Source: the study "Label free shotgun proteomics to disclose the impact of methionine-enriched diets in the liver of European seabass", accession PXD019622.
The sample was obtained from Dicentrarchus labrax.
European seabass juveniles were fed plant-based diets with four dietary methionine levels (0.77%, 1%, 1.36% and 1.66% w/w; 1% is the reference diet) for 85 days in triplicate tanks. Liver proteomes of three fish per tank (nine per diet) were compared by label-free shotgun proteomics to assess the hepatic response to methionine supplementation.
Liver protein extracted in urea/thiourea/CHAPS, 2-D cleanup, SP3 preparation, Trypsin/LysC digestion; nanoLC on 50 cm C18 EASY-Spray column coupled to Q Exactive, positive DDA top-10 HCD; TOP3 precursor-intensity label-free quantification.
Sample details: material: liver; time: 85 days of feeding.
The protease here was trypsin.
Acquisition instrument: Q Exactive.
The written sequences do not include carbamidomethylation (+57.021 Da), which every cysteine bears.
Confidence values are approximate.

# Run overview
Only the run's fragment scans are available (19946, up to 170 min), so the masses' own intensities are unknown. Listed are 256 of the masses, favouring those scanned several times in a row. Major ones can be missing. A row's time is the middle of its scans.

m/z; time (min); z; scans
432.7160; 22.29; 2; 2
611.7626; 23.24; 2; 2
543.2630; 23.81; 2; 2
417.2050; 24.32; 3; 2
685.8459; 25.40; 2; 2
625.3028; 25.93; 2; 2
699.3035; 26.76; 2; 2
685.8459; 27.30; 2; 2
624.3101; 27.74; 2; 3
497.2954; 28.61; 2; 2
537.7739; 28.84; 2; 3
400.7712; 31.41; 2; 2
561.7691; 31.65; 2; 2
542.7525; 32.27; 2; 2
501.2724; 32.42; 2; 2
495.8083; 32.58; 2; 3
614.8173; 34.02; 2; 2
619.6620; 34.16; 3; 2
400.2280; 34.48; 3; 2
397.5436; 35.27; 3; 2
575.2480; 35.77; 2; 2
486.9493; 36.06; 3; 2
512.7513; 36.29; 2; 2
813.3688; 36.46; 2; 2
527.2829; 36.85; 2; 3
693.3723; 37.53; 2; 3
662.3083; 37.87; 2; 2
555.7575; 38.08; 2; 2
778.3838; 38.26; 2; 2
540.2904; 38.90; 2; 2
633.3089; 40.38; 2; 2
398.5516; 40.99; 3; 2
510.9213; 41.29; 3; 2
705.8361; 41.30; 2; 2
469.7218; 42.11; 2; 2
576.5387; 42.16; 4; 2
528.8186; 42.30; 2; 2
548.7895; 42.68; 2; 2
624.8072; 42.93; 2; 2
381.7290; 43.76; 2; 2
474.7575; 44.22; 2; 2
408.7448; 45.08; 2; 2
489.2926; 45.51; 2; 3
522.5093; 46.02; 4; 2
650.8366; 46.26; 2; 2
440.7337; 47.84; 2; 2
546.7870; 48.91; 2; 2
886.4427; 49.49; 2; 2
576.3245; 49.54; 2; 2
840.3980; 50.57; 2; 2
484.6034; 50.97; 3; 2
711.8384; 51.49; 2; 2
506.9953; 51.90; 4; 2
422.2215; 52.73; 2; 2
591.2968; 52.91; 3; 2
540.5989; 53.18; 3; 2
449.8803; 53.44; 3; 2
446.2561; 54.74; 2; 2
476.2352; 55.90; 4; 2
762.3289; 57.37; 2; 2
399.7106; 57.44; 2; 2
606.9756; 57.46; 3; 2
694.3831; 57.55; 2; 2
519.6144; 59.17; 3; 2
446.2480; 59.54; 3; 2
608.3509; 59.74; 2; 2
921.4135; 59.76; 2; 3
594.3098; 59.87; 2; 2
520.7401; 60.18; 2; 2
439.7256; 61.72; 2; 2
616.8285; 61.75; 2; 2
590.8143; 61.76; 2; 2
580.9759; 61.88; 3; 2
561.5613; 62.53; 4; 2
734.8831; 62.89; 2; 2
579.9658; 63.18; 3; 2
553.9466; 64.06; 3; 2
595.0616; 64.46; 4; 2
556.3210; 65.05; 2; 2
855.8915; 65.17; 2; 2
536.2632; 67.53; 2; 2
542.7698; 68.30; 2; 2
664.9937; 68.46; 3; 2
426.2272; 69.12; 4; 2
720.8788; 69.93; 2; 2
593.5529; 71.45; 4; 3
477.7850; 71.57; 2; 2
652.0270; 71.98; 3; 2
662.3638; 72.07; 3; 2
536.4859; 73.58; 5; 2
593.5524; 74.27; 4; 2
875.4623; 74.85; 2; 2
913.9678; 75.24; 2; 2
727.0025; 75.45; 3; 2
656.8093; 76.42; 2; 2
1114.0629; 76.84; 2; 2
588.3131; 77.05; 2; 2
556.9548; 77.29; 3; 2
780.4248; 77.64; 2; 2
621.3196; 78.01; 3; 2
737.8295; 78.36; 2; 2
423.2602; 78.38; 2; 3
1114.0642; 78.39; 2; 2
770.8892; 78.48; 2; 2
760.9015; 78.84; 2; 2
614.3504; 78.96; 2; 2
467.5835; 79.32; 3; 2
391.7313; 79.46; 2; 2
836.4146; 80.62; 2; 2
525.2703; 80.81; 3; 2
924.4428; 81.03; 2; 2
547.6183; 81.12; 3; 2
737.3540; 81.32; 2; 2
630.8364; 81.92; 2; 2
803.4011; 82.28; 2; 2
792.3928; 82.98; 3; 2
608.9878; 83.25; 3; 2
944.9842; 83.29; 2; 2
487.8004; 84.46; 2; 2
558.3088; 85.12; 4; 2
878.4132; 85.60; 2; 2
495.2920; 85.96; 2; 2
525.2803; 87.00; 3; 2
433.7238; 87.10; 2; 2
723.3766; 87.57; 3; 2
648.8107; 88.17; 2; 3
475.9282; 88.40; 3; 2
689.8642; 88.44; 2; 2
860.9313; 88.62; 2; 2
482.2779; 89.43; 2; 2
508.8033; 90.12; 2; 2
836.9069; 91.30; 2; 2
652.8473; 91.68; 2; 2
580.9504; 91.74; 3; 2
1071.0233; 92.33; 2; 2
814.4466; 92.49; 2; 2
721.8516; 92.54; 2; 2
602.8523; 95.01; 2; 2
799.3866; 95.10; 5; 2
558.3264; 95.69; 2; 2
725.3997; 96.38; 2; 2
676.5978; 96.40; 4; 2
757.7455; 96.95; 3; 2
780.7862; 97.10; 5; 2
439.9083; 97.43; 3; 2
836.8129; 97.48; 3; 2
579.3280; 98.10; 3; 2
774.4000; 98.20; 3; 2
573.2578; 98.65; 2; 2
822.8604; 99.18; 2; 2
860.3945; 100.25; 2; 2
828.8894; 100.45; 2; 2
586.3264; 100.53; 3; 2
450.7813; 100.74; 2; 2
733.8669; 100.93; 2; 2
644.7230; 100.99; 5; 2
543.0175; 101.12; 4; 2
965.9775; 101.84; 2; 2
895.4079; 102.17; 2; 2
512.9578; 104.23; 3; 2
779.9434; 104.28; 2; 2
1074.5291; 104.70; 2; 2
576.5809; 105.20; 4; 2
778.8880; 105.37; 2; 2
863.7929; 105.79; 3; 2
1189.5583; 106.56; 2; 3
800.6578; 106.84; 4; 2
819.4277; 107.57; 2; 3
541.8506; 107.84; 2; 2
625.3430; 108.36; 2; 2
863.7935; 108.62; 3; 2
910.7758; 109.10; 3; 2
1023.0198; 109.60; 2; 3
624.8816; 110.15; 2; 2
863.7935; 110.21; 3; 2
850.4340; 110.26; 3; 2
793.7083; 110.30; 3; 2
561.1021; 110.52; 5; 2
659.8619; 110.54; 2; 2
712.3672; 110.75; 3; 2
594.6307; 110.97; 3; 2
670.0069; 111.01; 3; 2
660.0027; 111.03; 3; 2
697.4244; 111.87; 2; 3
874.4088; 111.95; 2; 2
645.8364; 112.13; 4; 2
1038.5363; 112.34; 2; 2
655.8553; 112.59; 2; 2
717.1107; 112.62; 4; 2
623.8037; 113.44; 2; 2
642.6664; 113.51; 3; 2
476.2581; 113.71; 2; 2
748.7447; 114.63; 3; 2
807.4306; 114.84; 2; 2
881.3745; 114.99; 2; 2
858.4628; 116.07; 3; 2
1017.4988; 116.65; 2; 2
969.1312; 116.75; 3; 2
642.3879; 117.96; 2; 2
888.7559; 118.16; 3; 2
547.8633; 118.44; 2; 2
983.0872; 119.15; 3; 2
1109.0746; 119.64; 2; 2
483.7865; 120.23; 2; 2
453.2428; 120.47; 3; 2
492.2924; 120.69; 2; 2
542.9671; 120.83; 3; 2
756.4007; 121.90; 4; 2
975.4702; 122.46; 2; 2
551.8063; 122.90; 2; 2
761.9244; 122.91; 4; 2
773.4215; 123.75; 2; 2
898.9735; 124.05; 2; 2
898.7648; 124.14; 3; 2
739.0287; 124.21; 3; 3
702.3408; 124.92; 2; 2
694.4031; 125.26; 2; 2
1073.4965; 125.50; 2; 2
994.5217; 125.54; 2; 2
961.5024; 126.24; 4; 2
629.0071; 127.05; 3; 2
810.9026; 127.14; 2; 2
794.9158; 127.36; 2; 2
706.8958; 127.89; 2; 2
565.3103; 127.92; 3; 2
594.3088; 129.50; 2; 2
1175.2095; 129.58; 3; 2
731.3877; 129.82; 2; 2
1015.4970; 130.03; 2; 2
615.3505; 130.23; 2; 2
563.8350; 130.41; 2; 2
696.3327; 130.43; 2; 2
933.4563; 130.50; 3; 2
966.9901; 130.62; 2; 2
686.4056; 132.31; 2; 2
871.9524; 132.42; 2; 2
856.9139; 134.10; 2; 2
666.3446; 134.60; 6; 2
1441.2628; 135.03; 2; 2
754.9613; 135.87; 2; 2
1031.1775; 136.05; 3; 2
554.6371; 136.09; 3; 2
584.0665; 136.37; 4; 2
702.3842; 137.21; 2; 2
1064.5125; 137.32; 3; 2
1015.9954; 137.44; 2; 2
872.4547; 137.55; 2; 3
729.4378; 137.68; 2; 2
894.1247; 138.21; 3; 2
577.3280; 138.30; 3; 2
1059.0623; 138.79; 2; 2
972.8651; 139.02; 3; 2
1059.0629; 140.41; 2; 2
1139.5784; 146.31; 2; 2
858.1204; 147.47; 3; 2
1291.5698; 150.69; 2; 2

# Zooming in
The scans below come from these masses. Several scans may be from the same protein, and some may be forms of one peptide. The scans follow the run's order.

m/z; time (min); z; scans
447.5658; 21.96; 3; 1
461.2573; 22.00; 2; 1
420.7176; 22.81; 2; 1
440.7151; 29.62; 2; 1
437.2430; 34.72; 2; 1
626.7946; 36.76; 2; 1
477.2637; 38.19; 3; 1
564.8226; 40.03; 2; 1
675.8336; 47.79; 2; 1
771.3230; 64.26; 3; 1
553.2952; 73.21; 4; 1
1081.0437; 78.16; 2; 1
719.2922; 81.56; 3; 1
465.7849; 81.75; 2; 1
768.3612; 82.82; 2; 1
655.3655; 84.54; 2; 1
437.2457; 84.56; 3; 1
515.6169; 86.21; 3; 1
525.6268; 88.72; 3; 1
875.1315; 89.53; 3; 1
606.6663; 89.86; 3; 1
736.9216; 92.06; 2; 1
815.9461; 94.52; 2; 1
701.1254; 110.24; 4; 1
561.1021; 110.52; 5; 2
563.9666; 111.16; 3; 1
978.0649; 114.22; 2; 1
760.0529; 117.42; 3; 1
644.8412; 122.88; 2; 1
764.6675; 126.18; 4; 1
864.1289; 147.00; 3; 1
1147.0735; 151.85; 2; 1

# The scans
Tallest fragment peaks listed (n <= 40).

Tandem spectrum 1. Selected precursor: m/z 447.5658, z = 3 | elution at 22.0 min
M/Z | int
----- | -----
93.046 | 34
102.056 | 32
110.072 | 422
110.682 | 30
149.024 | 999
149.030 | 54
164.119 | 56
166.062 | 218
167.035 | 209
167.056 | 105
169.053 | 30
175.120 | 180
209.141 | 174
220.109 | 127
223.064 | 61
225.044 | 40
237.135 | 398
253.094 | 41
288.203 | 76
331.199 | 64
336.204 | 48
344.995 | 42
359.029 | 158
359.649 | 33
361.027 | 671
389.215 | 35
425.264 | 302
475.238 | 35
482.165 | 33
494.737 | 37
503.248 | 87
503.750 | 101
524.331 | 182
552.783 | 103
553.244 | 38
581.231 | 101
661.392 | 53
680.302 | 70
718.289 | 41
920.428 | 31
Proposed sequence: VHVGGDDHVHLR
Reliability: 99%
From: Cystatin-B (CYTB, E6ZIU0)
Annotated peaks: {"175.120": "y1", "288.203": "y2", "425.264": "y3", "524.331": "y4", "661.392": "y5", "331.199": "y5++", "503.248": "y9++", "552.783": "y10++", "237.135": "b2", "336.204": "b3", "680.302": "b7", "494.737": "y9-NH3++", "209.141": "a2", "110.072": "immonium H", "503.750": "y9++ 13C"}

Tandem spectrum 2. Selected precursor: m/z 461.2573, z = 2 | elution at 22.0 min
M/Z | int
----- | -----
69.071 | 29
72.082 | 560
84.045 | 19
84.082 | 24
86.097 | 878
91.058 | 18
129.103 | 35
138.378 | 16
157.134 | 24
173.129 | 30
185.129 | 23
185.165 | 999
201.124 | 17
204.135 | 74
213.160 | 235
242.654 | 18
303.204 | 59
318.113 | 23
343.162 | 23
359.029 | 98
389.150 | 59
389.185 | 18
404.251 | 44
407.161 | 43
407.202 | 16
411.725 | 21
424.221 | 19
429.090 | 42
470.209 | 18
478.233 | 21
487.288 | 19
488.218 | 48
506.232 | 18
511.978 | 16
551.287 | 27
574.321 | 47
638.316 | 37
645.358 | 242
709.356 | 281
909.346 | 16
Proposed sequence: VIASM[Oxidation]TVGK
Reliability: 99%
From: AP complex subunit beta (ap1b1, A0A8C4IGX0)
Annotated peaks: {"204.135": "y2", "303.204": "y3", "404.251": "y4", "551.287": "y5", "638.316": "y6", "709.356": "y7", "411.725": "y8++", "213.160": "b2", "129.103": "y1-H2O", "487.288": "y5-CH4SO", "574.321": "y6-CH4SO", "645.358": "y7-CH4SO", "185.165": "a2", "157.134": "internal-IA-CO", "173.129": "internal-TV-CO", "185.129": "internal-IA", "201.124": "internal-TV", "407.161": "internal-ASM[Oxidation]T", "72.082": "immonium V", "84.082": "immonium K-NH3", "86.097": "immonium L/I"}

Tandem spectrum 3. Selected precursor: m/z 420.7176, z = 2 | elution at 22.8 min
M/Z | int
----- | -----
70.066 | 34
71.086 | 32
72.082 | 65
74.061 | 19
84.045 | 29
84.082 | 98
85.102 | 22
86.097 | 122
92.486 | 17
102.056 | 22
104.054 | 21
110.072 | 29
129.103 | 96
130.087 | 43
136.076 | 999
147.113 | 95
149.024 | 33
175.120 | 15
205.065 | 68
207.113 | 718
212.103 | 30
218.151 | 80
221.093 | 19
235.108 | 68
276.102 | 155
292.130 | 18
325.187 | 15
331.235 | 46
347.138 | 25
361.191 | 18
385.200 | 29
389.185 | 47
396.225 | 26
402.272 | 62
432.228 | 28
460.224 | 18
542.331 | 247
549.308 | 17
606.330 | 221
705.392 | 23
Proposed sequence: AYGM[Oxidation]ALAK
Reliability: 99%
From: Transketolase (A0A8C4HAT5)
Annotated peaks: {"147.113": "y1", "218.151": "y2", "331.235": "y3", "402.272": "y4", "549.308": "y5", "606.330": "y6", "385.200": "y7++", "235.108": "b2", "292.130": "b3", "129.103": "y1-H2O", "130.087": "y1-NH3", "542.331": "y6-CH4SO", "705.392": "y7-CH4SO", "207.113": "a2", "205.065": "internal-GM[Oxidation]", "221.093": "internal-YG", "276.102": "internal-GM[Oxidation]A", "389.185": "internal-GM[Oxidation]AL", "84.082": "immonium K-NH3", "86.097": "immonium L/I", "104.054": "immonium M", "136.076": "immonium Y"}

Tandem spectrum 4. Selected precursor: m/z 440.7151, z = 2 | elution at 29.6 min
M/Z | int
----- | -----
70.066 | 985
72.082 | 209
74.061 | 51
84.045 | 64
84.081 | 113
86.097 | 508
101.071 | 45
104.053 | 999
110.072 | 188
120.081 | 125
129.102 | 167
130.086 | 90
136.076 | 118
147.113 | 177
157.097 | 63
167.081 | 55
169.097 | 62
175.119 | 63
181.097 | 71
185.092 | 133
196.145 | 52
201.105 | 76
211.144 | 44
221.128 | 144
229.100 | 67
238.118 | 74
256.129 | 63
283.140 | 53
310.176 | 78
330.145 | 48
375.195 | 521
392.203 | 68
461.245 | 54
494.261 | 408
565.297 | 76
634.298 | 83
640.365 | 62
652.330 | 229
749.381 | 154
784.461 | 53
Proposed sequence: MPSAPSYK
Reliability: 99%
From: Transketolase (A0A8C4HAT5)
Annotated peaks: {"147.113": "y1", "310.176": "y2", "494.261": "y4", "565.297": "y5", "652.330": "y6", "749.381": "y7", "375.195": "y7++", "229.100": "b2", "129.102": "y1-H2O", "130.086": "y1-NH3", "201.105": "a2", "157.097": "internal-PS-CO", "167.081": "internal-PS-H2O", "169.097": "internal-AP", "185.092": "internal-PS", "238.118": "internal-PSA-H2O", "256.129": "internal-PSA", "70.066": "immonium P", "84.081": "immonium K-NH3", "104.053": "immonium M", "136.076": "immonium Y"}

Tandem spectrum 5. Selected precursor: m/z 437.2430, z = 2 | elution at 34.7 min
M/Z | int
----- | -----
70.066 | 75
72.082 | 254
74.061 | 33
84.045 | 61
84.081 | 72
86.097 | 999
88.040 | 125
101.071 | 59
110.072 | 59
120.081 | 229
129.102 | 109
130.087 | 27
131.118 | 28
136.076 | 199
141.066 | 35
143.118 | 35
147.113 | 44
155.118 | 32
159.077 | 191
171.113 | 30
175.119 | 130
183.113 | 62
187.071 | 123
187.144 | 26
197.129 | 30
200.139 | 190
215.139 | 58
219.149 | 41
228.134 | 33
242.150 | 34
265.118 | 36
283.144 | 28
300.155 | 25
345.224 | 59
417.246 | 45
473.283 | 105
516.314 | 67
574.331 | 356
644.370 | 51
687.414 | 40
Proposed sequence: DAITQAVR
Reliability: 99%
From: Transketolase (A0A8C4HAT5)
Annotated peaks: {"175.119": "y1", "345.224": "y3", "473.283": "y4", "574.331": "y5", "687.414": "y6", "187.071": "b2", "300.155": "b3", "88.040": "a1", "159.077": "a2", "143.118": "internal-AV-CO", "171.113": "internal-AV", "187.144": "internal-IT-CO", "197.129": "internal-IT-H2O", "215.139": "internal-IT", "72.082": "immonium V", "74.061": "immonium T", "84.045": "immonium Q-NH3", "86.097": "immonium L/I", "101.071": "immonium Q"}

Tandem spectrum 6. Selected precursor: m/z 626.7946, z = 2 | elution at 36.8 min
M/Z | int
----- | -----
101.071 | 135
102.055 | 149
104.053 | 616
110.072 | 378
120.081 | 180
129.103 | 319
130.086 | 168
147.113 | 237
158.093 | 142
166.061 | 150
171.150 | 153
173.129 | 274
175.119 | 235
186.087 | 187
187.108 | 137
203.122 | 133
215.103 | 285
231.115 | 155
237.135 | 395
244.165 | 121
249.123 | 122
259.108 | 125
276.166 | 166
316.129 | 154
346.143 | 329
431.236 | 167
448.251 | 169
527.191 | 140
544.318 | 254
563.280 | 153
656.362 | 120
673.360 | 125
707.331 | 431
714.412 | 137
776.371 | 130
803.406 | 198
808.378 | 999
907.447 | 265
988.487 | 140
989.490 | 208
Proposed sequence: VDMVTGSDSVSR
Reliability: 99%
From: COMM domain-containing protein (commd9, A0A8P4K4G7)
Annotated peaks: {"175.119": "y1", "448.251": "y4", "563.280": "y5", "707.331": "y7", "808.378": "y8", "907.447": "y9", "215.103": "b2", "346.143": "b3", "158.093": "y1-NH3", "187.108": "a2", "203.122": "internal-MV-CO", "231.115": "internal-MV", "104.053": "immonium M"}

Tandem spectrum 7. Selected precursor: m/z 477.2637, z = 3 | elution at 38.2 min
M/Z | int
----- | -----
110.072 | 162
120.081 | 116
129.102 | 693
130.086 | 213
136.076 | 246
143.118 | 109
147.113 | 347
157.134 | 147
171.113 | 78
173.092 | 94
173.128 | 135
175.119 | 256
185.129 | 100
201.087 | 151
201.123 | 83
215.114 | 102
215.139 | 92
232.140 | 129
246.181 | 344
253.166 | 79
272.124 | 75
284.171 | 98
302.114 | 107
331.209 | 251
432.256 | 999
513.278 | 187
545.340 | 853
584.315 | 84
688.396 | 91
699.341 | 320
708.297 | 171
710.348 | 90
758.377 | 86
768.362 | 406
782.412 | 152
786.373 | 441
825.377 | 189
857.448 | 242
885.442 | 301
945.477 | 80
Proposed sequence: IRQDADSVITVGR
Reliability: 99%
From: Golgi resident protein GCP60 (acbd3, A0A8C4HJ37)
Annotated peaks: {"175.119": "y1", "232.140": "y2", "331.209": "y3", "432.256": "y4", "545.340": "y5", "513.278": "b4", "584.315": "b5", "699.341": "b6", "786.373": "b7", "885.442": "b8", "215.114": "y2-NH3", "253.166": "b2-NH3", "768.362": "b7-H2O", "758.377": "a7", "857.448": "a8", "173.128": "internal-TV-CO", "201.123": "internal-TV", "215.139": "internal-IT"}

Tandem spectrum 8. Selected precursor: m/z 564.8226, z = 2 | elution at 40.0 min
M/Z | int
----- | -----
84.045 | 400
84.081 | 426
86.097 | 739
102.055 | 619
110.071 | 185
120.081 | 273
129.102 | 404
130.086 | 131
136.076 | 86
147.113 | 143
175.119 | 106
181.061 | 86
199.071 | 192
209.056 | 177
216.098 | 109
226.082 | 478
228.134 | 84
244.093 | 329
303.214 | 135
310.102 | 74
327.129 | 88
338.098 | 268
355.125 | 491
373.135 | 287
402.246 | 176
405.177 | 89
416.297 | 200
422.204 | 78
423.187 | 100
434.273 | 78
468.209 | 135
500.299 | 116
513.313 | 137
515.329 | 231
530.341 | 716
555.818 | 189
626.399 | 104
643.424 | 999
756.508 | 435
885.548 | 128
Proposed sequence: ENELLNLRK
Reliability: 99%
From: Transketolase (A0A8C4HAT5)
Annotated peaks: {"147.113": "y1", "303.214": "y2", "416.297": "y3", "530.341": "y4", "643.424": "y5", "756.508": "y6", "885.548": "y7", "500.299": "y8++", "244.093": "b2", "373.135": "b3", "129.102": "y1-H2O", "130.086": "y1-NH3", "513.313": "y4-NH3", "626.399": "y5-NH3", "434.273": "y7-H2O++", "226.082": "b2-H2O", "355.125": "b3-H2O", "468.209": "b4-H2O", "102.055": "a1", "216.098": "a2", "555.818": "prec-H2O++", "228.134": "internal-LN", "84.045": "immonium E-H2O", "84.081": "immonium K-NH3", "86.097": "immonium L/I"}

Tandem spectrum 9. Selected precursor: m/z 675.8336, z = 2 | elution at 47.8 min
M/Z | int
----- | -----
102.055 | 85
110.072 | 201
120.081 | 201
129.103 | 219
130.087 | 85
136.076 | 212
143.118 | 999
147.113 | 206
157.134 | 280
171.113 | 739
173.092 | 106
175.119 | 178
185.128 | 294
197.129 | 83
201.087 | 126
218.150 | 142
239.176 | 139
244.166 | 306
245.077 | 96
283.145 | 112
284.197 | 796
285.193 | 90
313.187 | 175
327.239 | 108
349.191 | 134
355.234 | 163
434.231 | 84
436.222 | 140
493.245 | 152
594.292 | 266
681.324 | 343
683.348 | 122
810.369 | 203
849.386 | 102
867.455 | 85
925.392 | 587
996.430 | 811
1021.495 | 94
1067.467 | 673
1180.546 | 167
Proposed sequence: GILAADESTGSMAK
Reliability: 99%
From: Fructose-bisphosphate aldolase (LOC127355783, A0A8C4F7V1)
Annotated peaks: {"147.113": "y1", "218.150": "y2", "349.191": "y3", "436.222": "y4", "493.245": "y5", "594.292": "y6", "681.324": "y7", "810.369": "y8", "925.392": "y9", "996.430": "y10", "1067.467": "y11", "1180.546": "y12", "171.113": "b2", "284.197": "b3", "355.234": "b4", "129.103": "y1-H2O", "130.087": "y1-NH3", "143.118": "a2", "327.239": "a4", "157.134": "internal-LA-CO", "185.128": "internal-LA", "245.077": "internal-DE", "102.055": "immonium E"}

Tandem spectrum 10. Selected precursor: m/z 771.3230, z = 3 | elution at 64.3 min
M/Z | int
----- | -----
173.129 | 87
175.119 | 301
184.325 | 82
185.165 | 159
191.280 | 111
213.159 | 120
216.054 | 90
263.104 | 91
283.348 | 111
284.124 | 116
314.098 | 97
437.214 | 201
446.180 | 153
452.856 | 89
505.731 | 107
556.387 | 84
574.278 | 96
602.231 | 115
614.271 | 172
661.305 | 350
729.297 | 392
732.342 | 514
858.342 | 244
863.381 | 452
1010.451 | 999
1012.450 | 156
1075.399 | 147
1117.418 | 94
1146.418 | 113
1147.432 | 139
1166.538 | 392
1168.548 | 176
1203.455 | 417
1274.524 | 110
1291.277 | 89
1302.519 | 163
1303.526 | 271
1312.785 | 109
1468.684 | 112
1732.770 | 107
Proposed sequence: RECPADECGAGVFMASHFDR
Reliability: 99%
From: Ubiquitin-ribosomal protein eS31 fusion protein (rps27a, A0A8C4H2N0)
Annotated peaks: {"175.119": "y1", "437.214": "y3", "574.278": "y4", "661.305": "y5", "732.342": "y6", "863.381": "y7", "1010.451": "y8", "505.731": "y8++", "1166.538": "y10", "446.180": "b3", "614.271": "b5", "729.297": "b6", "858.342": "b7", "1075.399": "b9", "1146.418": "b10", "1203.455": "b11", "602.231": "b11++", "1302.519": "b12", "1274.524": "a12", "263.104": "internal-FD", "284.124": "internal-PAD"}

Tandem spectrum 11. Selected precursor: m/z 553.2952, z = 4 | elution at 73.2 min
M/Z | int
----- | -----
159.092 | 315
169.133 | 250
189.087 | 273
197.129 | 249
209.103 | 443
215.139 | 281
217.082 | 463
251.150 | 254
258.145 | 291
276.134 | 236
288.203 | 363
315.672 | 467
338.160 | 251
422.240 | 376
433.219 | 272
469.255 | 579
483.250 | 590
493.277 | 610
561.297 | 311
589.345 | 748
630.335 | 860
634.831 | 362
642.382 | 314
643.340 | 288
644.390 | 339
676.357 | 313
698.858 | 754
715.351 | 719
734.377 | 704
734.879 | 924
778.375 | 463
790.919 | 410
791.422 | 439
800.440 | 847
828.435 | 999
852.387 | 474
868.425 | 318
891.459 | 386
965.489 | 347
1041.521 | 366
Proposed sequence: FERPGQLHVGFQAIHAFQK
Reliability: 99%
From: E1 ubiquitin-activating enzyme (A0A8C4HKC1)
Annotated peaks: {"422.240": "y3", "493.277": "y4", "630.335": "y5", "315.672": "y5++", "433.219": "b3", "715.351": "b6", "828.435": "b7", "965.489": "b8", "483.250": "b8++", "561.297": "b10++", "634.831": "b11++", "698.858": "b12++", "734.377": "b13++", "790.919": "b14++", "258.145": "y2-NH3", "800.440": "a7", "209.103": "internal-HA", "251.150": "internal-LH", "276.134": "internal-FQ", "469.255": "internal-IHAF", "734.879": "b13++ 13C", "791.422": "b14++ 13C"}

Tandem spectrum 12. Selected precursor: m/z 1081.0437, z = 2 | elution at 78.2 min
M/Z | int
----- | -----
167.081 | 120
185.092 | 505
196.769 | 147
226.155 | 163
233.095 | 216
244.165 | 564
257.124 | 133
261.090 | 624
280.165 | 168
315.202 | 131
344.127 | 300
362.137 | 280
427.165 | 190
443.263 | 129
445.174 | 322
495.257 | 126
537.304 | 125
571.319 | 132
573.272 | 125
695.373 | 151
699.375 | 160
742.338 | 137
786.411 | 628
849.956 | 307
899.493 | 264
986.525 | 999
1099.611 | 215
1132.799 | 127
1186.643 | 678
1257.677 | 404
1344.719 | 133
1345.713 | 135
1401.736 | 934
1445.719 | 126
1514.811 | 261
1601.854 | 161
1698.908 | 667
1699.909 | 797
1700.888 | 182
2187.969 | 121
Proposed sequence: METTPSLGSASISISQQQAPK
Reliability: 99%
From: LIM domain containing preferred translocation partner in lipoma (lpp, A0A8C4HKB3)
Annotated peaks: {"244.165": "y2", "315.202": "y3", "443.263": "y4", "571.319": "y5", "699.375": "y6", "786.411": "y7", "899.493": "y8", "986.525": "y9", "1099.611": "y10", "1186.643": "y11", "1257.677": "y12", "1344.719": "y13", "1401.736": "y14", "1514.811": "y15", "1601.854": "y16", "1698.908": "y17", "849.956": "y17++", "261.090": "b2", "362.137": "b3", "226.155": "y2-H2O", "344.127": "b3-H2O", "445.174": "b4-H2O", "742.338": "b7-H2O", "233.095": "a2", "167.081": "internal-PS-H2O", "185.092": "internal-PS", "257.124": "internal-QQ", "1345.713": "y13 13C", "1699.909": "y17 13C"}

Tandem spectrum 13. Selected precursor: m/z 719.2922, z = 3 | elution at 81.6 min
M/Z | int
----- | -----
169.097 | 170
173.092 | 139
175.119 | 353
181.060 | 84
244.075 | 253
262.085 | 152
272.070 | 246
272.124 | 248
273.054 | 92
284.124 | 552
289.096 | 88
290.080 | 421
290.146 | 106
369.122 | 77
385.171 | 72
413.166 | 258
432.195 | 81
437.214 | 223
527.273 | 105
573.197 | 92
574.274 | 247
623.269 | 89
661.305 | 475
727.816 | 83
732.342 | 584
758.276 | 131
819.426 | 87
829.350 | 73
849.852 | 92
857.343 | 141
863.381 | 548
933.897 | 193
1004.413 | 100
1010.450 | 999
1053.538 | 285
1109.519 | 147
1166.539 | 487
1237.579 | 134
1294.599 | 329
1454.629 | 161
Against scan 10, the neutral mass is about 156.09 Da lighter. Recurring here: that scan's y1, y3, y4, y5, y6, y7, y8 and y10. Shifted by that mass: scan 10's b3 to 290.080 (b2 here), b6 to 573.197 (b5 here).
Proposed sequence: ECPADECGAGVFMASHFDR
Reliability: 99%
From: Ubiquitin-ribosomal protein eS31 fusion protein (rps27a, A0A8C4H2N0)
Annotated peaks: {"175.119": "y1", "290.146": "y2", "437.214": "y3", "574.274": "y4", "661.305": "y5", "732.342": "y6", "863.381": "y7", "432.195": "y7++", "1010.450": "y8", "1109.519": "y9", "1166.539": "y10", "1237.579": "y11", "1294.599": "y12", "1454.629": "y13", "727.816": "y13++", "849.852": "y15++", "933.897": "y17++", "290.080": "b2", "573.197": "b5", "272.070": "b2-H2O", "369.122": "b3-H2O", "262.085": "a2", "169.097": "internal-PA", "284.124": "internal-PAD", "289.096": "internal-CGA", "413.166": "internal-PADE"}

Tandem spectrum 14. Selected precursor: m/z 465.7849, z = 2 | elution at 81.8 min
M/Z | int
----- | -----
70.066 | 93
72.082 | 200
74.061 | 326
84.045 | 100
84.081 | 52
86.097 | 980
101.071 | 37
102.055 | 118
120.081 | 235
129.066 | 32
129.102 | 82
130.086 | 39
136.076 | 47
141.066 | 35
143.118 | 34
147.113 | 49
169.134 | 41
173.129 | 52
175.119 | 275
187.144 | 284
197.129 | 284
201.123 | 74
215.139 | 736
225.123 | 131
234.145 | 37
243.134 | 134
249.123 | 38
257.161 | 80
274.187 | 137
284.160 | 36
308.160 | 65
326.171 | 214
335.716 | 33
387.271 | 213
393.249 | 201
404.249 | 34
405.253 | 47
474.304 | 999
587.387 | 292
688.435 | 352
Proposed sequence: ELTLSLVR
Reliability: 99%
From: (S)-2-hydroxy-acid oxidase (hao1, A0A8C4EIC0)
Annotated peaks: {"175.119": "y1", "274.187": "y2", "387.271": "y3", "474.304": "y4", "587.387": "y5", "688.435": "y6", "243.134": "b2", "257.161": "y2-NH3", "335.716": "y6-H2O++", "225.123": "b2-H2O", "326.171": "b3-H2O", "102.055": "a1", "215.139": "a2", "173.129": "internal-LS-CO", "201.123": "internal-LS", "72.082": "immonium V", "74.061": "immonium T", "84.045": "immonium E-H2O", "86.097": "immonium L/I"}

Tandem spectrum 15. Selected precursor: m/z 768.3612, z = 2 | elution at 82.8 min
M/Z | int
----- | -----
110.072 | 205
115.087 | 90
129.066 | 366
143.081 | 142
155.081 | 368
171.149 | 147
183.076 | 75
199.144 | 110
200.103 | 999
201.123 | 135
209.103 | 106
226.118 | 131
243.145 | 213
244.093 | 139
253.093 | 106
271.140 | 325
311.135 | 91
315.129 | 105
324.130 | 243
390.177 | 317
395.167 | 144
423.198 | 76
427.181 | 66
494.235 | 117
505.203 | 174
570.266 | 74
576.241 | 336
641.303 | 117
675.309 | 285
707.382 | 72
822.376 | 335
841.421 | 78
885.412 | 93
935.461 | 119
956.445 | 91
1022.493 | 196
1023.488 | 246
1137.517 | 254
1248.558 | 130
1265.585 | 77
Proposed sequence: GAAAQDSLFVADHAY
Reliability: 99%
From: Fructose-bisphosphate aldolase (LOC127355783, A0A8C4F7V1)
Annotated peaks: {"390.177": "y3", "505.203": "y4", "576.241": "y5", "675.309": "y6", "822.376": "y7", "935.461": "y8", "1022.493": "y9", "1137.517": "y10", "1265.585": "y11", "129.066": "b2", "200.103": "b3", "271.140": "b4", "1248.558": "y11-NH3", "243.145": "a4", "115.087": "internal-AA-CO", "143.081": "internal-AA", "201.123": "internal-SL", "209.103": "internal-HA", "244.093": "internal-QD", "253.093": "internal-DH", "315.129": "internal-AQD", "324.130": "internal-ADH", "395.167": "internal-ADHA", "423.198": "internal-VADH", "110.072": "immonium H", "1023.488": "y9 13C"}

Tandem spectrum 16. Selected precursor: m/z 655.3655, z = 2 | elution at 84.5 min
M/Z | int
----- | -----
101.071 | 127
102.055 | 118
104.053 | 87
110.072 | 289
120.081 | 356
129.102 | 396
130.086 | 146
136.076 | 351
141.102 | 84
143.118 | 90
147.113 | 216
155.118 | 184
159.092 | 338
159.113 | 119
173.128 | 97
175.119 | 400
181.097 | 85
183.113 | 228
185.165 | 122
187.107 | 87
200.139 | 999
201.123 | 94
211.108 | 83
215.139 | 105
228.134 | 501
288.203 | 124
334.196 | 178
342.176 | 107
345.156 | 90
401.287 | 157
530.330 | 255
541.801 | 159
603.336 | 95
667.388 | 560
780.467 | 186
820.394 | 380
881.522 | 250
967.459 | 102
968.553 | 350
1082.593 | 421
Proposed sequence: NLNSTLHELLR
Reliability: 99%
From: Delta-1-pyrroline-5-carboxylate synthase (LOC127350395, A0A8C4I922)
Annotated peaks: {"175.119": "y1", "288.203": "y2", "401.287": "y3", "530.330": "y4", "667.388": "y5", "334.196": "y5++", "780.467": "y6", "881.522": "y7", "968.553": "y8", "1082.593": "y9", "541.801": "y9++", "228.134": "b2", "342.176": "b3", "211.108": "b2-NH3", "200.139": "a2", "215.139": "internal-TL", "102.055": "immonium E", "110.072": "immonium H"}

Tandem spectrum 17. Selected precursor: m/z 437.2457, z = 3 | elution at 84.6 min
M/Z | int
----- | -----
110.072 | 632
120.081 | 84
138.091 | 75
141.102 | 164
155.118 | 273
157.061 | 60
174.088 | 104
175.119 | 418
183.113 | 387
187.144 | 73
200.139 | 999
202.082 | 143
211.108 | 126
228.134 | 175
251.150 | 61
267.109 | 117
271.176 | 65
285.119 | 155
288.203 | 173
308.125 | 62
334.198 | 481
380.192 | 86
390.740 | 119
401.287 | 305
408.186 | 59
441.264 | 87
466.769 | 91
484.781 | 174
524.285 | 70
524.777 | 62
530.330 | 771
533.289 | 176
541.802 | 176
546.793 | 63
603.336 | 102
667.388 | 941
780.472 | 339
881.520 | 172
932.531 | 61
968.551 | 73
Same neutral mass as scan 16, at another charge and at about the same time. Shared peaks include scan 16's y3, y4, y5, y5++, y6, y7, y8 and y9++.
Proposed sequence: NLNSTLHELLR
Reliability: 99%
From: Delta-1-pyrroline-5-carboxylate synthase (LOC127350395, A0A8C4I922)
Annotated peaks: {"175.119": "y1", "288.203": "y2", "401.287": "y3", "530.330": "y4", "667.388": "y5", "334.198": "y5++", "780.472": "y6", "390.740": "y6++", "881.520": "y7", "441.264": "y7++", "968.551": "y8", "484.781": "y8++", "541.802": "y9++", "228.134": "b2", "271.176": "y2-NH3", "533.289": "y9-NH3++", "211.108": "b2-NH3", "200.139": "a2", "174.088": "internal-NS-CO", "202.082": "internal-NS", "251.150": "internal-LH", "267.109": "internal-HE", "380.192": "internal-LHE", "110.072": "immonium H"}

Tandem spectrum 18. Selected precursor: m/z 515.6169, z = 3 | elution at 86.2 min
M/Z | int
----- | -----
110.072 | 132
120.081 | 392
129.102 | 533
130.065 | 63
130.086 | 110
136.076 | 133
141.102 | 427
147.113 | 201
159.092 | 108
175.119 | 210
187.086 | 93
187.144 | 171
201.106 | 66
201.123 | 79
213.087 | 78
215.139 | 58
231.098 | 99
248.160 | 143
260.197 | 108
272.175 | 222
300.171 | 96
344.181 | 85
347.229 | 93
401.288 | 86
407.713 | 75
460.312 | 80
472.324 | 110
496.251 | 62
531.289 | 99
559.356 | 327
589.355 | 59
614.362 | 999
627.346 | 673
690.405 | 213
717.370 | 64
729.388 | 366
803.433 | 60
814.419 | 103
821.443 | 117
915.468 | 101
Proposed sequence: ERLDLPMTEIVTK
Reliability: 99%
From: E1 ubiquitin-activating enzyme (A0A8C4HKC1)
Annotated peaks: {"147.113": "y1", "248.160": "y2", "347.229": "y3", "460.312": "y4", "589.355": "y5", "690.405": "y6", "821.443": "y7", "627.346": "b5", "129.102": "y1-H2O", "130.086": "y1-NH3", "803.433": "y7-H2O", "496.251": "b4-H2O", "344.181": "internal-TEI"}

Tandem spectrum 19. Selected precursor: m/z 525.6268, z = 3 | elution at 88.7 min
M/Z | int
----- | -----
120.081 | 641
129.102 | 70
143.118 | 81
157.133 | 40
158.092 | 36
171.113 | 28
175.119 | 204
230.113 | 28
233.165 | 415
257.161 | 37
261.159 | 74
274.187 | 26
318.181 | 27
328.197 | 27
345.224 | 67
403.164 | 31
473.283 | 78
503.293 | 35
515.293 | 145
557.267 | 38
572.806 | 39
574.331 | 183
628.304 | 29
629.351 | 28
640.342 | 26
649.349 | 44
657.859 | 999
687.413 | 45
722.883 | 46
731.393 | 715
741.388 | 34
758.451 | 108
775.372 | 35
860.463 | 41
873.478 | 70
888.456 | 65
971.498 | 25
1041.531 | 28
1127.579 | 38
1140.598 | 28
Compared with scan 5, the neutral mass is about 701.39 Da heavier. Shared peaks include scan 5's y1, y3, y4, y5 and y6. Shifted by that mass: scan 5's b2 to 888.456 (b8 here).
Proposed sequence: IFGIDRDAITQAVR
Reliability: 99%
From: Transketolase (A0A8C4HAT5)
Annotated peaks: {"175.119": "y1", "274.187": "y2", "345.224": "y3", "473.283": "y4", "574.331": "y5", "687.413": "y6", "758.451": "y7", "873.478": "y8", "515.293": "y9++", "572.806": "y10++", "629.351": "y11++", "657.859": "y12++", "731.393": "y13++", "261.159": "b2", "318.181": "b3", "888.456": "b8", "158.092": "y1-NH3", "257.161": "y2-NH3", "328.197": "y3-NH3", "1127.579": "y10-NH3", "649.349": "y12-NH3++", "722.883": "y13-NH3++", "233.165": "a2", "860.463": "a8", "143.118": "internal-GI-CO", "171.113": "internal-GI", "230.113": "internal-TQ", "120.081": "immonium F"}

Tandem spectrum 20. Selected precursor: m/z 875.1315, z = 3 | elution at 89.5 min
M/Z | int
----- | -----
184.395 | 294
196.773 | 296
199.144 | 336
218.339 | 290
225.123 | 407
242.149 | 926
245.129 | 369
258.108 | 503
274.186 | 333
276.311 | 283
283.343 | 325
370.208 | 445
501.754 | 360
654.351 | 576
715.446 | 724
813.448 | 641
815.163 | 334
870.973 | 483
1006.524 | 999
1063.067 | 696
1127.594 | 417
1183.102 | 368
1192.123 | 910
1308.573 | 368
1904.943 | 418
Proposed sequence: IQQEIANSNPLVSDRQDLSVLQR
Reliability: 90%
From: Ubiquitin thioesterase (A0A8C4IJ59)
Annotated peaks: {"715.446": "y6", "813.448": "y14++", "1006.524": "y18++", "1063.067": "y19++", "1127.594": "y20++", "242.149": "b2", "370.208": "b3", "1183.102": "y21-NH3++", "225.123": "b2-NH3", "258.108": "internal-QE"}

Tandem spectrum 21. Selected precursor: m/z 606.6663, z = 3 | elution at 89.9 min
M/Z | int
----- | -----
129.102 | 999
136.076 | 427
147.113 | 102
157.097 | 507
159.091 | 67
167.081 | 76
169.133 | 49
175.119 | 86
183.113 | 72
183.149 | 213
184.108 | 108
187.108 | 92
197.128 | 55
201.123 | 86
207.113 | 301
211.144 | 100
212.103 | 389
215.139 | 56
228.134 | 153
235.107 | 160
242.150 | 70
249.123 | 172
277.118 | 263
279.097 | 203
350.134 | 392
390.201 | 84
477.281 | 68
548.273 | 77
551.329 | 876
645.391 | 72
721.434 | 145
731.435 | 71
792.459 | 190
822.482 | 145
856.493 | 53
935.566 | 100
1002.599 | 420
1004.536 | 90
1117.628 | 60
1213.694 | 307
Proposed sequence: GVAYDVPNPIFLEQKK
Reliability: 90%
From: Lanosterol 14-alpha demethylase (A0A8P4K4J6)
Annotated peaks: {"147.113": "y1", "645.391": "y5", "792.459": "y6", "1002.599": "y8", "1213.694": "y10", "157.097": "b2", "228.134": "b3", "129.102": "a2", "350.134": "internal-AYD", "390.201": "internal-FLE", "136.076": "immonium Y"}

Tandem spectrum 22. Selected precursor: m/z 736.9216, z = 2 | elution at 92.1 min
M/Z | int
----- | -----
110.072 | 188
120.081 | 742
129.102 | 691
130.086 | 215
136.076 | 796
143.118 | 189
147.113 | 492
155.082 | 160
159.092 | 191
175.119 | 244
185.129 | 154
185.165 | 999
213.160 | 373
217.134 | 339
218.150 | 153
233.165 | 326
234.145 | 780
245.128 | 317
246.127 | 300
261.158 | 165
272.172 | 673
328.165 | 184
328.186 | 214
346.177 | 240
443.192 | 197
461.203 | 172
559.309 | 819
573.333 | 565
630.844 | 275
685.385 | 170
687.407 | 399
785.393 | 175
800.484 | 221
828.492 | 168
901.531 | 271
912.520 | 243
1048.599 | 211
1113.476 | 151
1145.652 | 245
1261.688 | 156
Proposed sequence: VIDPFTIKPLDSK
Reliability: 99%
From: Transketolase (A0A8C4HAT5)
Annotated peaks: {"147.113": "y1", "234.145": "y2", "559.309": "y5", "687.407": "y6", "800.484": "y7", "901.531": "y8", "1048.599": "y9", "1145.652": "y10", "573.333": "y10++", "630.844": "y11++", "213.160": "b2", "328.186": "b3", "129.102": "y1-H2O", "130.086": "y1-NH3", "185.165": "a2", "217.134": "internal-PF-CO", "245.128": "internal-PF", "328.165": "internal-PFT-H2O", "346.177": "internal-PFT", "461.203": "internal-DPFT", "120.081": "immonium F"}

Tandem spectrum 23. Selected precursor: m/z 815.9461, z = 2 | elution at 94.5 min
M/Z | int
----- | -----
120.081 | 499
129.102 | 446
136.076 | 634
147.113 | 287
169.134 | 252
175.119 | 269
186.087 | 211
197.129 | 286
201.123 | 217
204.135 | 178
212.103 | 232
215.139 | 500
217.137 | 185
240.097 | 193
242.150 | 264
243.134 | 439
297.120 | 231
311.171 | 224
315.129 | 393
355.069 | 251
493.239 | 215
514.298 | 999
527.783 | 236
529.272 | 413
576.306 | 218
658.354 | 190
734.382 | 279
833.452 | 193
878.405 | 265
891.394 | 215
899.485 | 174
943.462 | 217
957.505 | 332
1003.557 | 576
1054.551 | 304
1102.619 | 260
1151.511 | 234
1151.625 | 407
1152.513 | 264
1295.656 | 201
Proposed sequence: EGQLTVGLVGYPNVGK
Reliability: 99%
From: Large subunit GTPase 1 homolog (A0A8C4F9U9)
Annotated peaks: {"147.113": "y1", "204.135": "y2", "514.298": "y5", "734.382": "y7", "833.452": "y8", "1003.557": "y10", "1102.619": "y11", "315.129": "b3", "129.102": "y1-H2O", "297.120": "b3-H2O", "311.171": "internal-PNV", "136.076": "immonium Y"}
Probably co-isolated: EILDRDGPNALTPPPTTPEWVK, charge 3, m/z 816.09; its peaks: b2 243.134, y5 658.354, y8 957.505, y9 1054.551, b12 1295.656

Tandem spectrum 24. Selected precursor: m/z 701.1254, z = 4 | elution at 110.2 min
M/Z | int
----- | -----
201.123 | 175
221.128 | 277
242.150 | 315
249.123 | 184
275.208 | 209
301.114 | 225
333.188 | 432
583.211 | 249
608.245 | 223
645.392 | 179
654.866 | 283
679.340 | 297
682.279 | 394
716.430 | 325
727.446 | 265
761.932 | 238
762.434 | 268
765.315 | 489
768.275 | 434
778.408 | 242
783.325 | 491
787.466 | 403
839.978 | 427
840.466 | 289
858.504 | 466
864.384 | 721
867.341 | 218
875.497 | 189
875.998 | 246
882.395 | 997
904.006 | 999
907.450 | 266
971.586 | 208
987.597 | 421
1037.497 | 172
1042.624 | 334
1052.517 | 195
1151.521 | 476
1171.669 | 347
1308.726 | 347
Proposed sequence: TNDDHVTVIGAGVTLHEALAAAEQLKK
Reliability: 99%
From: Transketolase (A0A8C4HAT5)
Annotated peaks: {"275.208": "y2", "645.392": "y5", "716.430": "y6", "787.466": "y7", "858.504": "y8", "971.586": "y9", "1042.624": "y10", "1171.669": "y11", "1308.726": "y12", "654.866": "y12++", "761.932": "y14++", "839.978": "y16++", "875.497": "y17++", "904.006": "y18++", "583.211": "b5", "682.279": "b6", "783.325": "b7", "882.395": "b8", "765.315": "b7-H2O", "864.384": "b8-H2O", "201.123": "internal-VT", "242.150": "internal-QL", "762.434": "y14++ 13C", "875.998": "y17++ 13C"}

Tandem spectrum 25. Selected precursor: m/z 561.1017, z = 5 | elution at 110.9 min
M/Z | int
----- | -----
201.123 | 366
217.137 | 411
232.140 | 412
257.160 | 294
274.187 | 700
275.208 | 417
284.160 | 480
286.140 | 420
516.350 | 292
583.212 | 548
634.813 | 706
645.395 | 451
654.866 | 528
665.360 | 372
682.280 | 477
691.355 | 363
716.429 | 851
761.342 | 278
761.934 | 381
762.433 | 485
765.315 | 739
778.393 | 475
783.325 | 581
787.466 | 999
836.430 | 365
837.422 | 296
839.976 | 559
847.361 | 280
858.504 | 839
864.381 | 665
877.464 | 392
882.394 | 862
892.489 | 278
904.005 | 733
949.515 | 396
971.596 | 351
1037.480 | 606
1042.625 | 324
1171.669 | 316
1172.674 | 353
Same neutral mass as scan 24, in a different charge state. The peaks in common include scan 24's y8, y9, y10, y11, y12++, y14++, y16++ and y18++.
Proposed sequence: TNDDHVTVIGAGVTLHEALAAAEQLKK
Reliability: 99%
From: Transketolase (A0A8C4HAT5)
Annotated peaks: {"275.208": "y2", "516.350": "y4", "645.395": "y5", "716.429": "y6", "787.466": "y7", "858.504": "y8", "971.596": "y9", "1042.625": "y10", "1171.669": "y11", "654.866": "y12++", "761.934": "y14++", "839.976": "y16++", "904.005": "y18++", "583.212": "b5", "682.280": "b6", "783.325": "b7", "882.394": "b8", "765.315": "b7-H2O", "864.381": "b8-H2O", "201.123": "internal-VT", "762.433": "y14++ 13C", "1172.674": "y11 13C"}

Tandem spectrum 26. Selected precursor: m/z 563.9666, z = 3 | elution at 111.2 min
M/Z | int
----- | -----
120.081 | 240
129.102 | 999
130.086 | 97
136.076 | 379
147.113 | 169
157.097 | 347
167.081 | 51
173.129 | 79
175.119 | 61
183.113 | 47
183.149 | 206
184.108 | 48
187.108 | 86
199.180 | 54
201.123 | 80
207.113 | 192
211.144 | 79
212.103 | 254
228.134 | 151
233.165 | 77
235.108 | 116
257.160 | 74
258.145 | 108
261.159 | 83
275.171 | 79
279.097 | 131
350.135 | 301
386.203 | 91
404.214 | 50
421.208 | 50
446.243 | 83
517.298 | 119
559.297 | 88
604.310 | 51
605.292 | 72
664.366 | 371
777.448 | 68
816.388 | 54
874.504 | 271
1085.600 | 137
Relative to scan 21, the neutral mass is about 128.10 Da lighter. Recurring here: scan 21's b2, b3 and y1. Moved by the same mass: that scan's y5 to 517.298 (y4 here), y6 to 664.366 (y5 here), y8 to 874.504 (y7 here), y10 to 1085.600 (y9 here).
Proposed sequence: GVAYDVPNPIFLEQK
Reliability: 99%
From: Lanosterol 14-alpha demethylase (A0A8P4K4J6)
Annotated peaks: {"147.113": "y1", "275.171": "y2", "404.214": "y3", "517.298": "y4", "664.366": "y5", "777.448": "y6", "874.504": "y7", "1085.600": "y9", "157.097": "b2", "228.134": "b3", "605.292": "b6", "816.388": "b8", "130.086": "y1-NH3", "257.160": "y2-H2O", "258.145": "y2-NH3", "386.203": "y3-H2O", "129.102": "a2", "183.149": "internal-PI-CO", "184.108": "internal-PN-CO", "207.113": "internal-AY-CO", "211.144": "internal-PI", "212.103": "internal-PN", "233.165": "internal-IF-CO", "235.108": "internal-AY", "261.159": "internal-IF", "279.097": "internal-YD", "350.135": "internal-AYD", "120.081": "immonium F", "136.076": "immonium Y"}

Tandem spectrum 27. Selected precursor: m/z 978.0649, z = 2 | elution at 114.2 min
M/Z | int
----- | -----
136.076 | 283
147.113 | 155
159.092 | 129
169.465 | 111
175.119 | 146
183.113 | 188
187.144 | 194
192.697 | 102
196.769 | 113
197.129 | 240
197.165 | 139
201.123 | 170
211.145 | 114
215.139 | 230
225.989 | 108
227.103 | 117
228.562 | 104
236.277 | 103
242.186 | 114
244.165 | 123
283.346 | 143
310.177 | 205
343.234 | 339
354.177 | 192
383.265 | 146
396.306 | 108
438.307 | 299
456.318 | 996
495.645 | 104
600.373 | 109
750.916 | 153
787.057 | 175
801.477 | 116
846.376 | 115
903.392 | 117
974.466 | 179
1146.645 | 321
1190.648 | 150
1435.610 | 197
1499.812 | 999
Proposed sequence: TLKLPGAQPVEVLEAVYK
Reliability: 90%
From: E1 ubiquitin-activating enzyme (A0A8C4HKC1)
Annotated peaks: {"147.113": "y1", "310.177": "y2", "1146.645": "y10", "1499.812": "y14", "215.139": "b2", "343.234": "b3", "456.318": "b4", "197.129": "b2-H2O", "438.307": "b4-H2O", "187.144": "a2", "211.145": "internal-LP", "242.186": "internal-LK", "354.177": "internal-PGAQ", "136.076": "immonium Y"}

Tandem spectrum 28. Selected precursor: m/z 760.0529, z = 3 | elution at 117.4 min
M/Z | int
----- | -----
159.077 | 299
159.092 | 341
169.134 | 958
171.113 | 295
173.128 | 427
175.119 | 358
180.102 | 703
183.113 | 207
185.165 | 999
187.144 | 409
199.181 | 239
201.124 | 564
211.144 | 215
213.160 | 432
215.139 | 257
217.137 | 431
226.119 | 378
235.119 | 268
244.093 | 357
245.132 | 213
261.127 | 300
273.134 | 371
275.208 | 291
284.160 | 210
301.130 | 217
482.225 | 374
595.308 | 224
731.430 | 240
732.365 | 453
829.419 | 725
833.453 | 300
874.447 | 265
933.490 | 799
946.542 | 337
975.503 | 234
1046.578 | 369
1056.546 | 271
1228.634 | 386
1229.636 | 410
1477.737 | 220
Proposed sequence: LVNWSCSLNSAISDIEVDKK
Reliability: 90%
From: Valine--tRNA ligase (A0A8P4G0H1)
Annotated peaks: {"275.208": "y2", "731.430": "y6", "933.490": "y8", "1046.578": "y9", "213.160": "b2", "185.165": "a2", "159.092": "immonium W"}

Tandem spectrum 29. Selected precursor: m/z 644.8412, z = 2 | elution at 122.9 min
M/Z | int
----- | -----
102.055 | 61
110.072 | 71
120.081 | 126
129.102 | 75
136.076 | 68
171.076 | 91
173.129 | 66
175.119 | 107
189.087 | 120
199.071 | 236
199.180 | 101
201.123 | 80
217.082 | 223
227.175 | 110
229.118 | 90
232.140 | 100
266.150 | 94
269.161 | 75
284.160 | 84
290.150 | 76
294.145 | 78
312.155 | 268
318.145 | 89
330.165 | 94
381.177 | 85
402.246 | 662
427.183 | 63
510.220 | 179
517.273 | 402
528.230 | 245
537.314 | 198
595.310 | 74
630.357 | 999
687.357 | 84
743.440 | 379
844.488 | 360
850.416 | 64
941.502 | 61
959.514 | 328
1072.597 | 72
Proposed sequence: ESLDTILDGLGR
Reliability: 99%
From: COMM domain-containing protein (commd9, A0A8P4K4G7)
Annotated peaks: {"175.119": "y1", "232.140": "y2", "402.246": "y4", "517.273": "y5", "630.357": "y6", "743.440": "y7", "844.488": "y8", "959.514": "y9", "1072.597": "y10", "217.082": "b2", "330.165": "b3", "941.502": "y9-H2O", "199.071": "b2-H2O", "312.155": "b3-H2O", "427.183": "b4-H2O", "528.230": "b5-H2O", "102.055": "a1", "189.087": "a2", "173.129": "internal-SL-CO", "199.180": "internal-IL-CO", "201.123": "internal-SL", "227.175": "internal-IL", "229.118": "internal-LD"}

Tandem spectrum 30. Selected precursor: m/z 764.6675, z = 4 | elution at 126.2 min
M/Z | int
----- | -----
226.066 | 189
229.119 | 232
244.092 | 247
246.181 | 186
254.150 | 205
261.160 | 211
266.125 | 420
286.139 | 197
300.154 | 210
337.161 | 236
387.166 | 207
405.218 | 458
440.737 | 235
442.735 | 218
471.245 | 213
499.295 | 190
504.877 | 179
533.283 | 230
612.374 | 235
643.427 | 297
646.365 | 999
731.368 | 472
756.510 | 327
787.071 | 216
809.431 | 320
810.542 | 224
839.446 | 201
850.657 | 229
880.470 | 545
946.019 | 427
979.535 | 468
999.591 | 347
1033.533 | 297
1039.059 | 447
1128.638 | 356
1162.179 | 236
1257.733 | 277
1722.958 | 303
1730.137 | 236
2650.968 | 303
Proposed sequence: GHAAPVLYAVWAETGYLKENELLNLRK
Reliability: 90%
From: Transketolase (A0A8C4HAT5)
Annotated peaks: {"643.427": "y5", "756.510": "y6", "999.591": "y8", "1128.638": "y9", "946.019": "y16++", "1039.059": "y17++", "266.125": "b3", "337.161": "b4", "533.283": "b6", "646.365": "b7", "809.431": "b8", "405.218": "b8++", "880.470": "b9", "440.737": "b9++", "979.535": "b10", "244.092": "internal-EN", "387.166": "internal-WAE"}

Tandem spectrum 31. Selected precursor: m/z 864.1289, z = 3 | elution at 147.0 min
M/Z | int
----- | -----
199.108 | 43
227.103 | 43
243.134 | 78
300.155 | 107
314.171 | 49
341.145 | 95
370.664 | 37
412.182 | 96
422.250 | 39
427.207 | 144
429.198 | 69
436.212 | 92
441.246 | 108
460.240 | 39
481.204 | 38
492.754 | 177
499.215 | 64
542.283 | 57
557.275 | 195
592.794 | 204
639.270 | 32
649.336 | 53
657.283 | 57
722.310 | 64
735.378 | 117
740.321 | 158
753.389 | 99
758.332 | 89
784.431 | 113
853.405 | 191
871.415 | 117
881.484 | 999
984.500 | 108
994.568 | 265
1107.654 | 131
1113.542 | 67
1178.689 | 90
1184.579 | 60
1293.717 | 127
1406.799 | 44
Proposed sequence: none found

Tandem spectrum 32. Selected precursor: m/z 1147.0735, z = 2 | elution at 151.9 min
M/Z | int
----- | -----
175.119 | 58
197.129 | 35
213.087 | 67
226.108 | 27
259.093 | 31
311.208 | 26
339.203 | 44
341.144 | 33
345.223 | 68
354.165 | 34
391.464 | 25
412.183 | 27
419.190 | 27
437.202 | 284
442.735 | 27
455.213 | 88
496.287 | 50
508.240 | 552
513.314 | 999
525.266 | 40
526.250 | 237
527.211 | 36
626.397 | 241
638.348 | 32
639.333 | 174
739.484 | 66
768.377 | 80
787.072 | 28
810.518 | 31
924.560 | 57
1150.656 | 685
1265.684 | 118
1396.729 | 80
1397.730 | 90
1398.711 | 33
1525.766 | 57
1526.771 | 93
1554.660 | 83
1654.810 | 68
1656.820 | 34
Proposed sequence: [Gln->pyro-Glu]-QLETALEEMDPENALLPAGLR
Reliability: 99%
From: Tropomodulin 2 (tmod2, A0A8C4IL84)
Annotated peaks: {"175.119": "y1", "345.223": "y3", "513.314": "y5", "626.397": "y6", "739.484": "y7", "810.518": "y8", "924.560": "y9", "1150.656": "y11", "1265.684": "y12", "1396.729": "y13", "1525.766": "y14", "1654.810": "y15", "354.165": "b3", "455.213": "b4", "526.250": "b5", "639.333": "b6", "768.377": "b7", "1554.660": "b14", "496.287": "y5-NH3", "437.202": "b4-H2O", "508.240": "b5-H2O", "197.129": "a2", "213.087": "internal-DP", "259.093": "internal-EE", "339.203": "internal-LPAG", "341.144": "internal-PEN", "412.183": "internal-PENA", "525.266": "internal-PENAL", "638.348": "internal-PENALL", "1397.730": "y13 13C", "1526.771": "y14 13C"}

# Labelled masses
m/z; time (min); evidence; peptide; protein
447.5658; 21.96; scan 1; VHVGGDDHVHLR; CYTB
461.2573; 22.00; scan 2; VIASM[Oxidation]TVGK; ap1b1
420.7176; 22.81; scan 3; AYGM[Oxidation]ALAK; Transketolase (A0A8C4HAT5)
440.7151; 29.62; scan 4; MPSAPSYK; Transketolase (A0A8C4HAT5)
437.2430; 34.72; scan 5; DAITQAVR; Transketolase (A0A8C4HAT5)
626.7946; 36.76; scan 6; VDMVTGSDSVSR; commd9
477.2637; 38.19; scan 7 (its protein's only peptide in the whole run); IRQDADSVITVGR; acbd3 (rests on one peptide)
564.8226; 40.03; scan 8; ENELLNLRK; Transketolase (A0A8C4HAT5)
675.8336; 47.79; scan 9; GILAADESTGSMAK; Fructose-bisphosphate aldolase (A0A8C4F7V1)
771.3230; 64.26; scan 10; RECPADECGAGVFMASHFDR; rps27a
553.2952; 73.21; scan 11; FERPGQLHVGFQAIHAFQK; E1 ubiquitin-activating enzyme (A0A8C4HKC1)
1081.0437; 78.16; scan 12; METTPSLGSASISISQQQAPK; lpp
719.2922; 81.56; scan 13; ECPADECGAGVFMASHFDR; rps27a
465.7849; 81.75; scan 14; ELTLSLVR; hao1
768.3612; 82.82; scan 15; GAAAQDSLFVADHAY; Fructose-bisphosphate aldolase (A0A8C4F7V1)
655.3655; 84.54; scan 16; NLNSTLHELLR; Delta-1-pyrroline-5-carboxylate synthase (A0A8C4I922)
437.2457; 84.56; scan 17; NLNSTLHELLR; Delta-1-pyrroline-5-carboxylate synthase (A0A8C4I922)
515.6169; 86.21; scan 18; ERLDLPMTEIVTK; E1 ubiquitin-activating enzyme (A0A8C4HKC1)
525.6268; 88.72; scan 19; IFGIDRDAITQAVR; Transketolase (A0A8C4HAT5)
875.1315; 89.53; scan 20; IQQEIANSNPLVSDRQDLSVLQR; Ubiquitin thioesterase (A0A8C4IJ59)
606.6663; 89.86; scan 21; GVAYDVPNPIFLEQKK; Lanosterol 14-alpha demethylase (A0A8P4K4J6)
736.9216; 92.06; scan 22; VIDPFTIKPLDSK; Transketolase (A0A8C4HAT5)
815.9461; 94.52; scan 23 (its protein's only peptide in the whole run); EGQLTVGLVGYPNVGK; Large subunit GTPase 1 homolog (A0A8C4F9U9) (rests on one peptide)
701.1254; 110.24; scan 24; TNDDHVTVIGAGVTLHEALAAAEQLKK; Transketolase (A0A8C4HAT5)
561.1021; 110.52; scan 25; TNDDHVTVIGAGVTLHEALAAAEQLKK; Transketolase (A0A8C4HAT5)
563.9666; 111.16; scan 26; GVAYDVPNPIFLEQK; Lanosterol 14-alpha demethylase (A0A8P4K4J6)
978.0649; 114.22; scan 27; TLKLPGAQPVEVLEAVYK; E1 ubiquitin-activating enzyme (A0A8C4HKC1)
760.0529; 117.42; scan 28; LVNWSCSLNSAISDIEVDKK; Valine--tRNA ligase (A0A8P4G0H1)
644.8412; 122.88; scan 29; ESLDTILDGLGR; commd9
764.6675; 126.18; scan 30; GHAAPVLYAVWAETGYLKENELLNLRK; Transketolase (A0A8C4HAT5)
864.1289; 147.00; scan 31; unlabelled; -
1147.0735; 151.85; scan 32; [Gln->pyro-Glu]-QLETALEEMDPENALLPAGLR; tmod2

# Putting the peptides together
- Scans 3, 4, 5, 8, 19, 22, 24, 25 and 30: 8 peptides of Transketolase (A0A8C4HAT5). These scans cover residues 89-115, 317-324, 334-341, 512-538, 545-557 and 618-631 of its 639 residues.
- Scans 6 and 29: 2 peptides of COMM domain-containing protein (commd9, A0A8P4K4G7). These scans cover residues 128-139 and 171-182 of its 193 residues.
- Scans 9 and 15: 2 peptides of Fructose-bisphosphate aldolase (LOC127355783, A0A8C4F7V1). These scans cover residues 29-42 and 350-364 of its 364 residues.
- Scans 10 and 13: 2 peptides of Ubiquitin-ribosomal protein eS31 fusion protein (rps27a, A0A8C4H2N0). These scans cover residues 121-140 of its 158 residues.
- Scans 11, 18 and 27: 3 peptides of E1 ubiquitin-activating enzyme (A0A8C4HKC1). These scans cover residues 349-367, 702-719 and 1034-1046 of its 1083 residues.
- Scans 21 and 26: 2 peptides of Lanosterol 14-alpha demethylase (A0A8P4K4J6). These scans cover residues 145-160 of its 506 residues.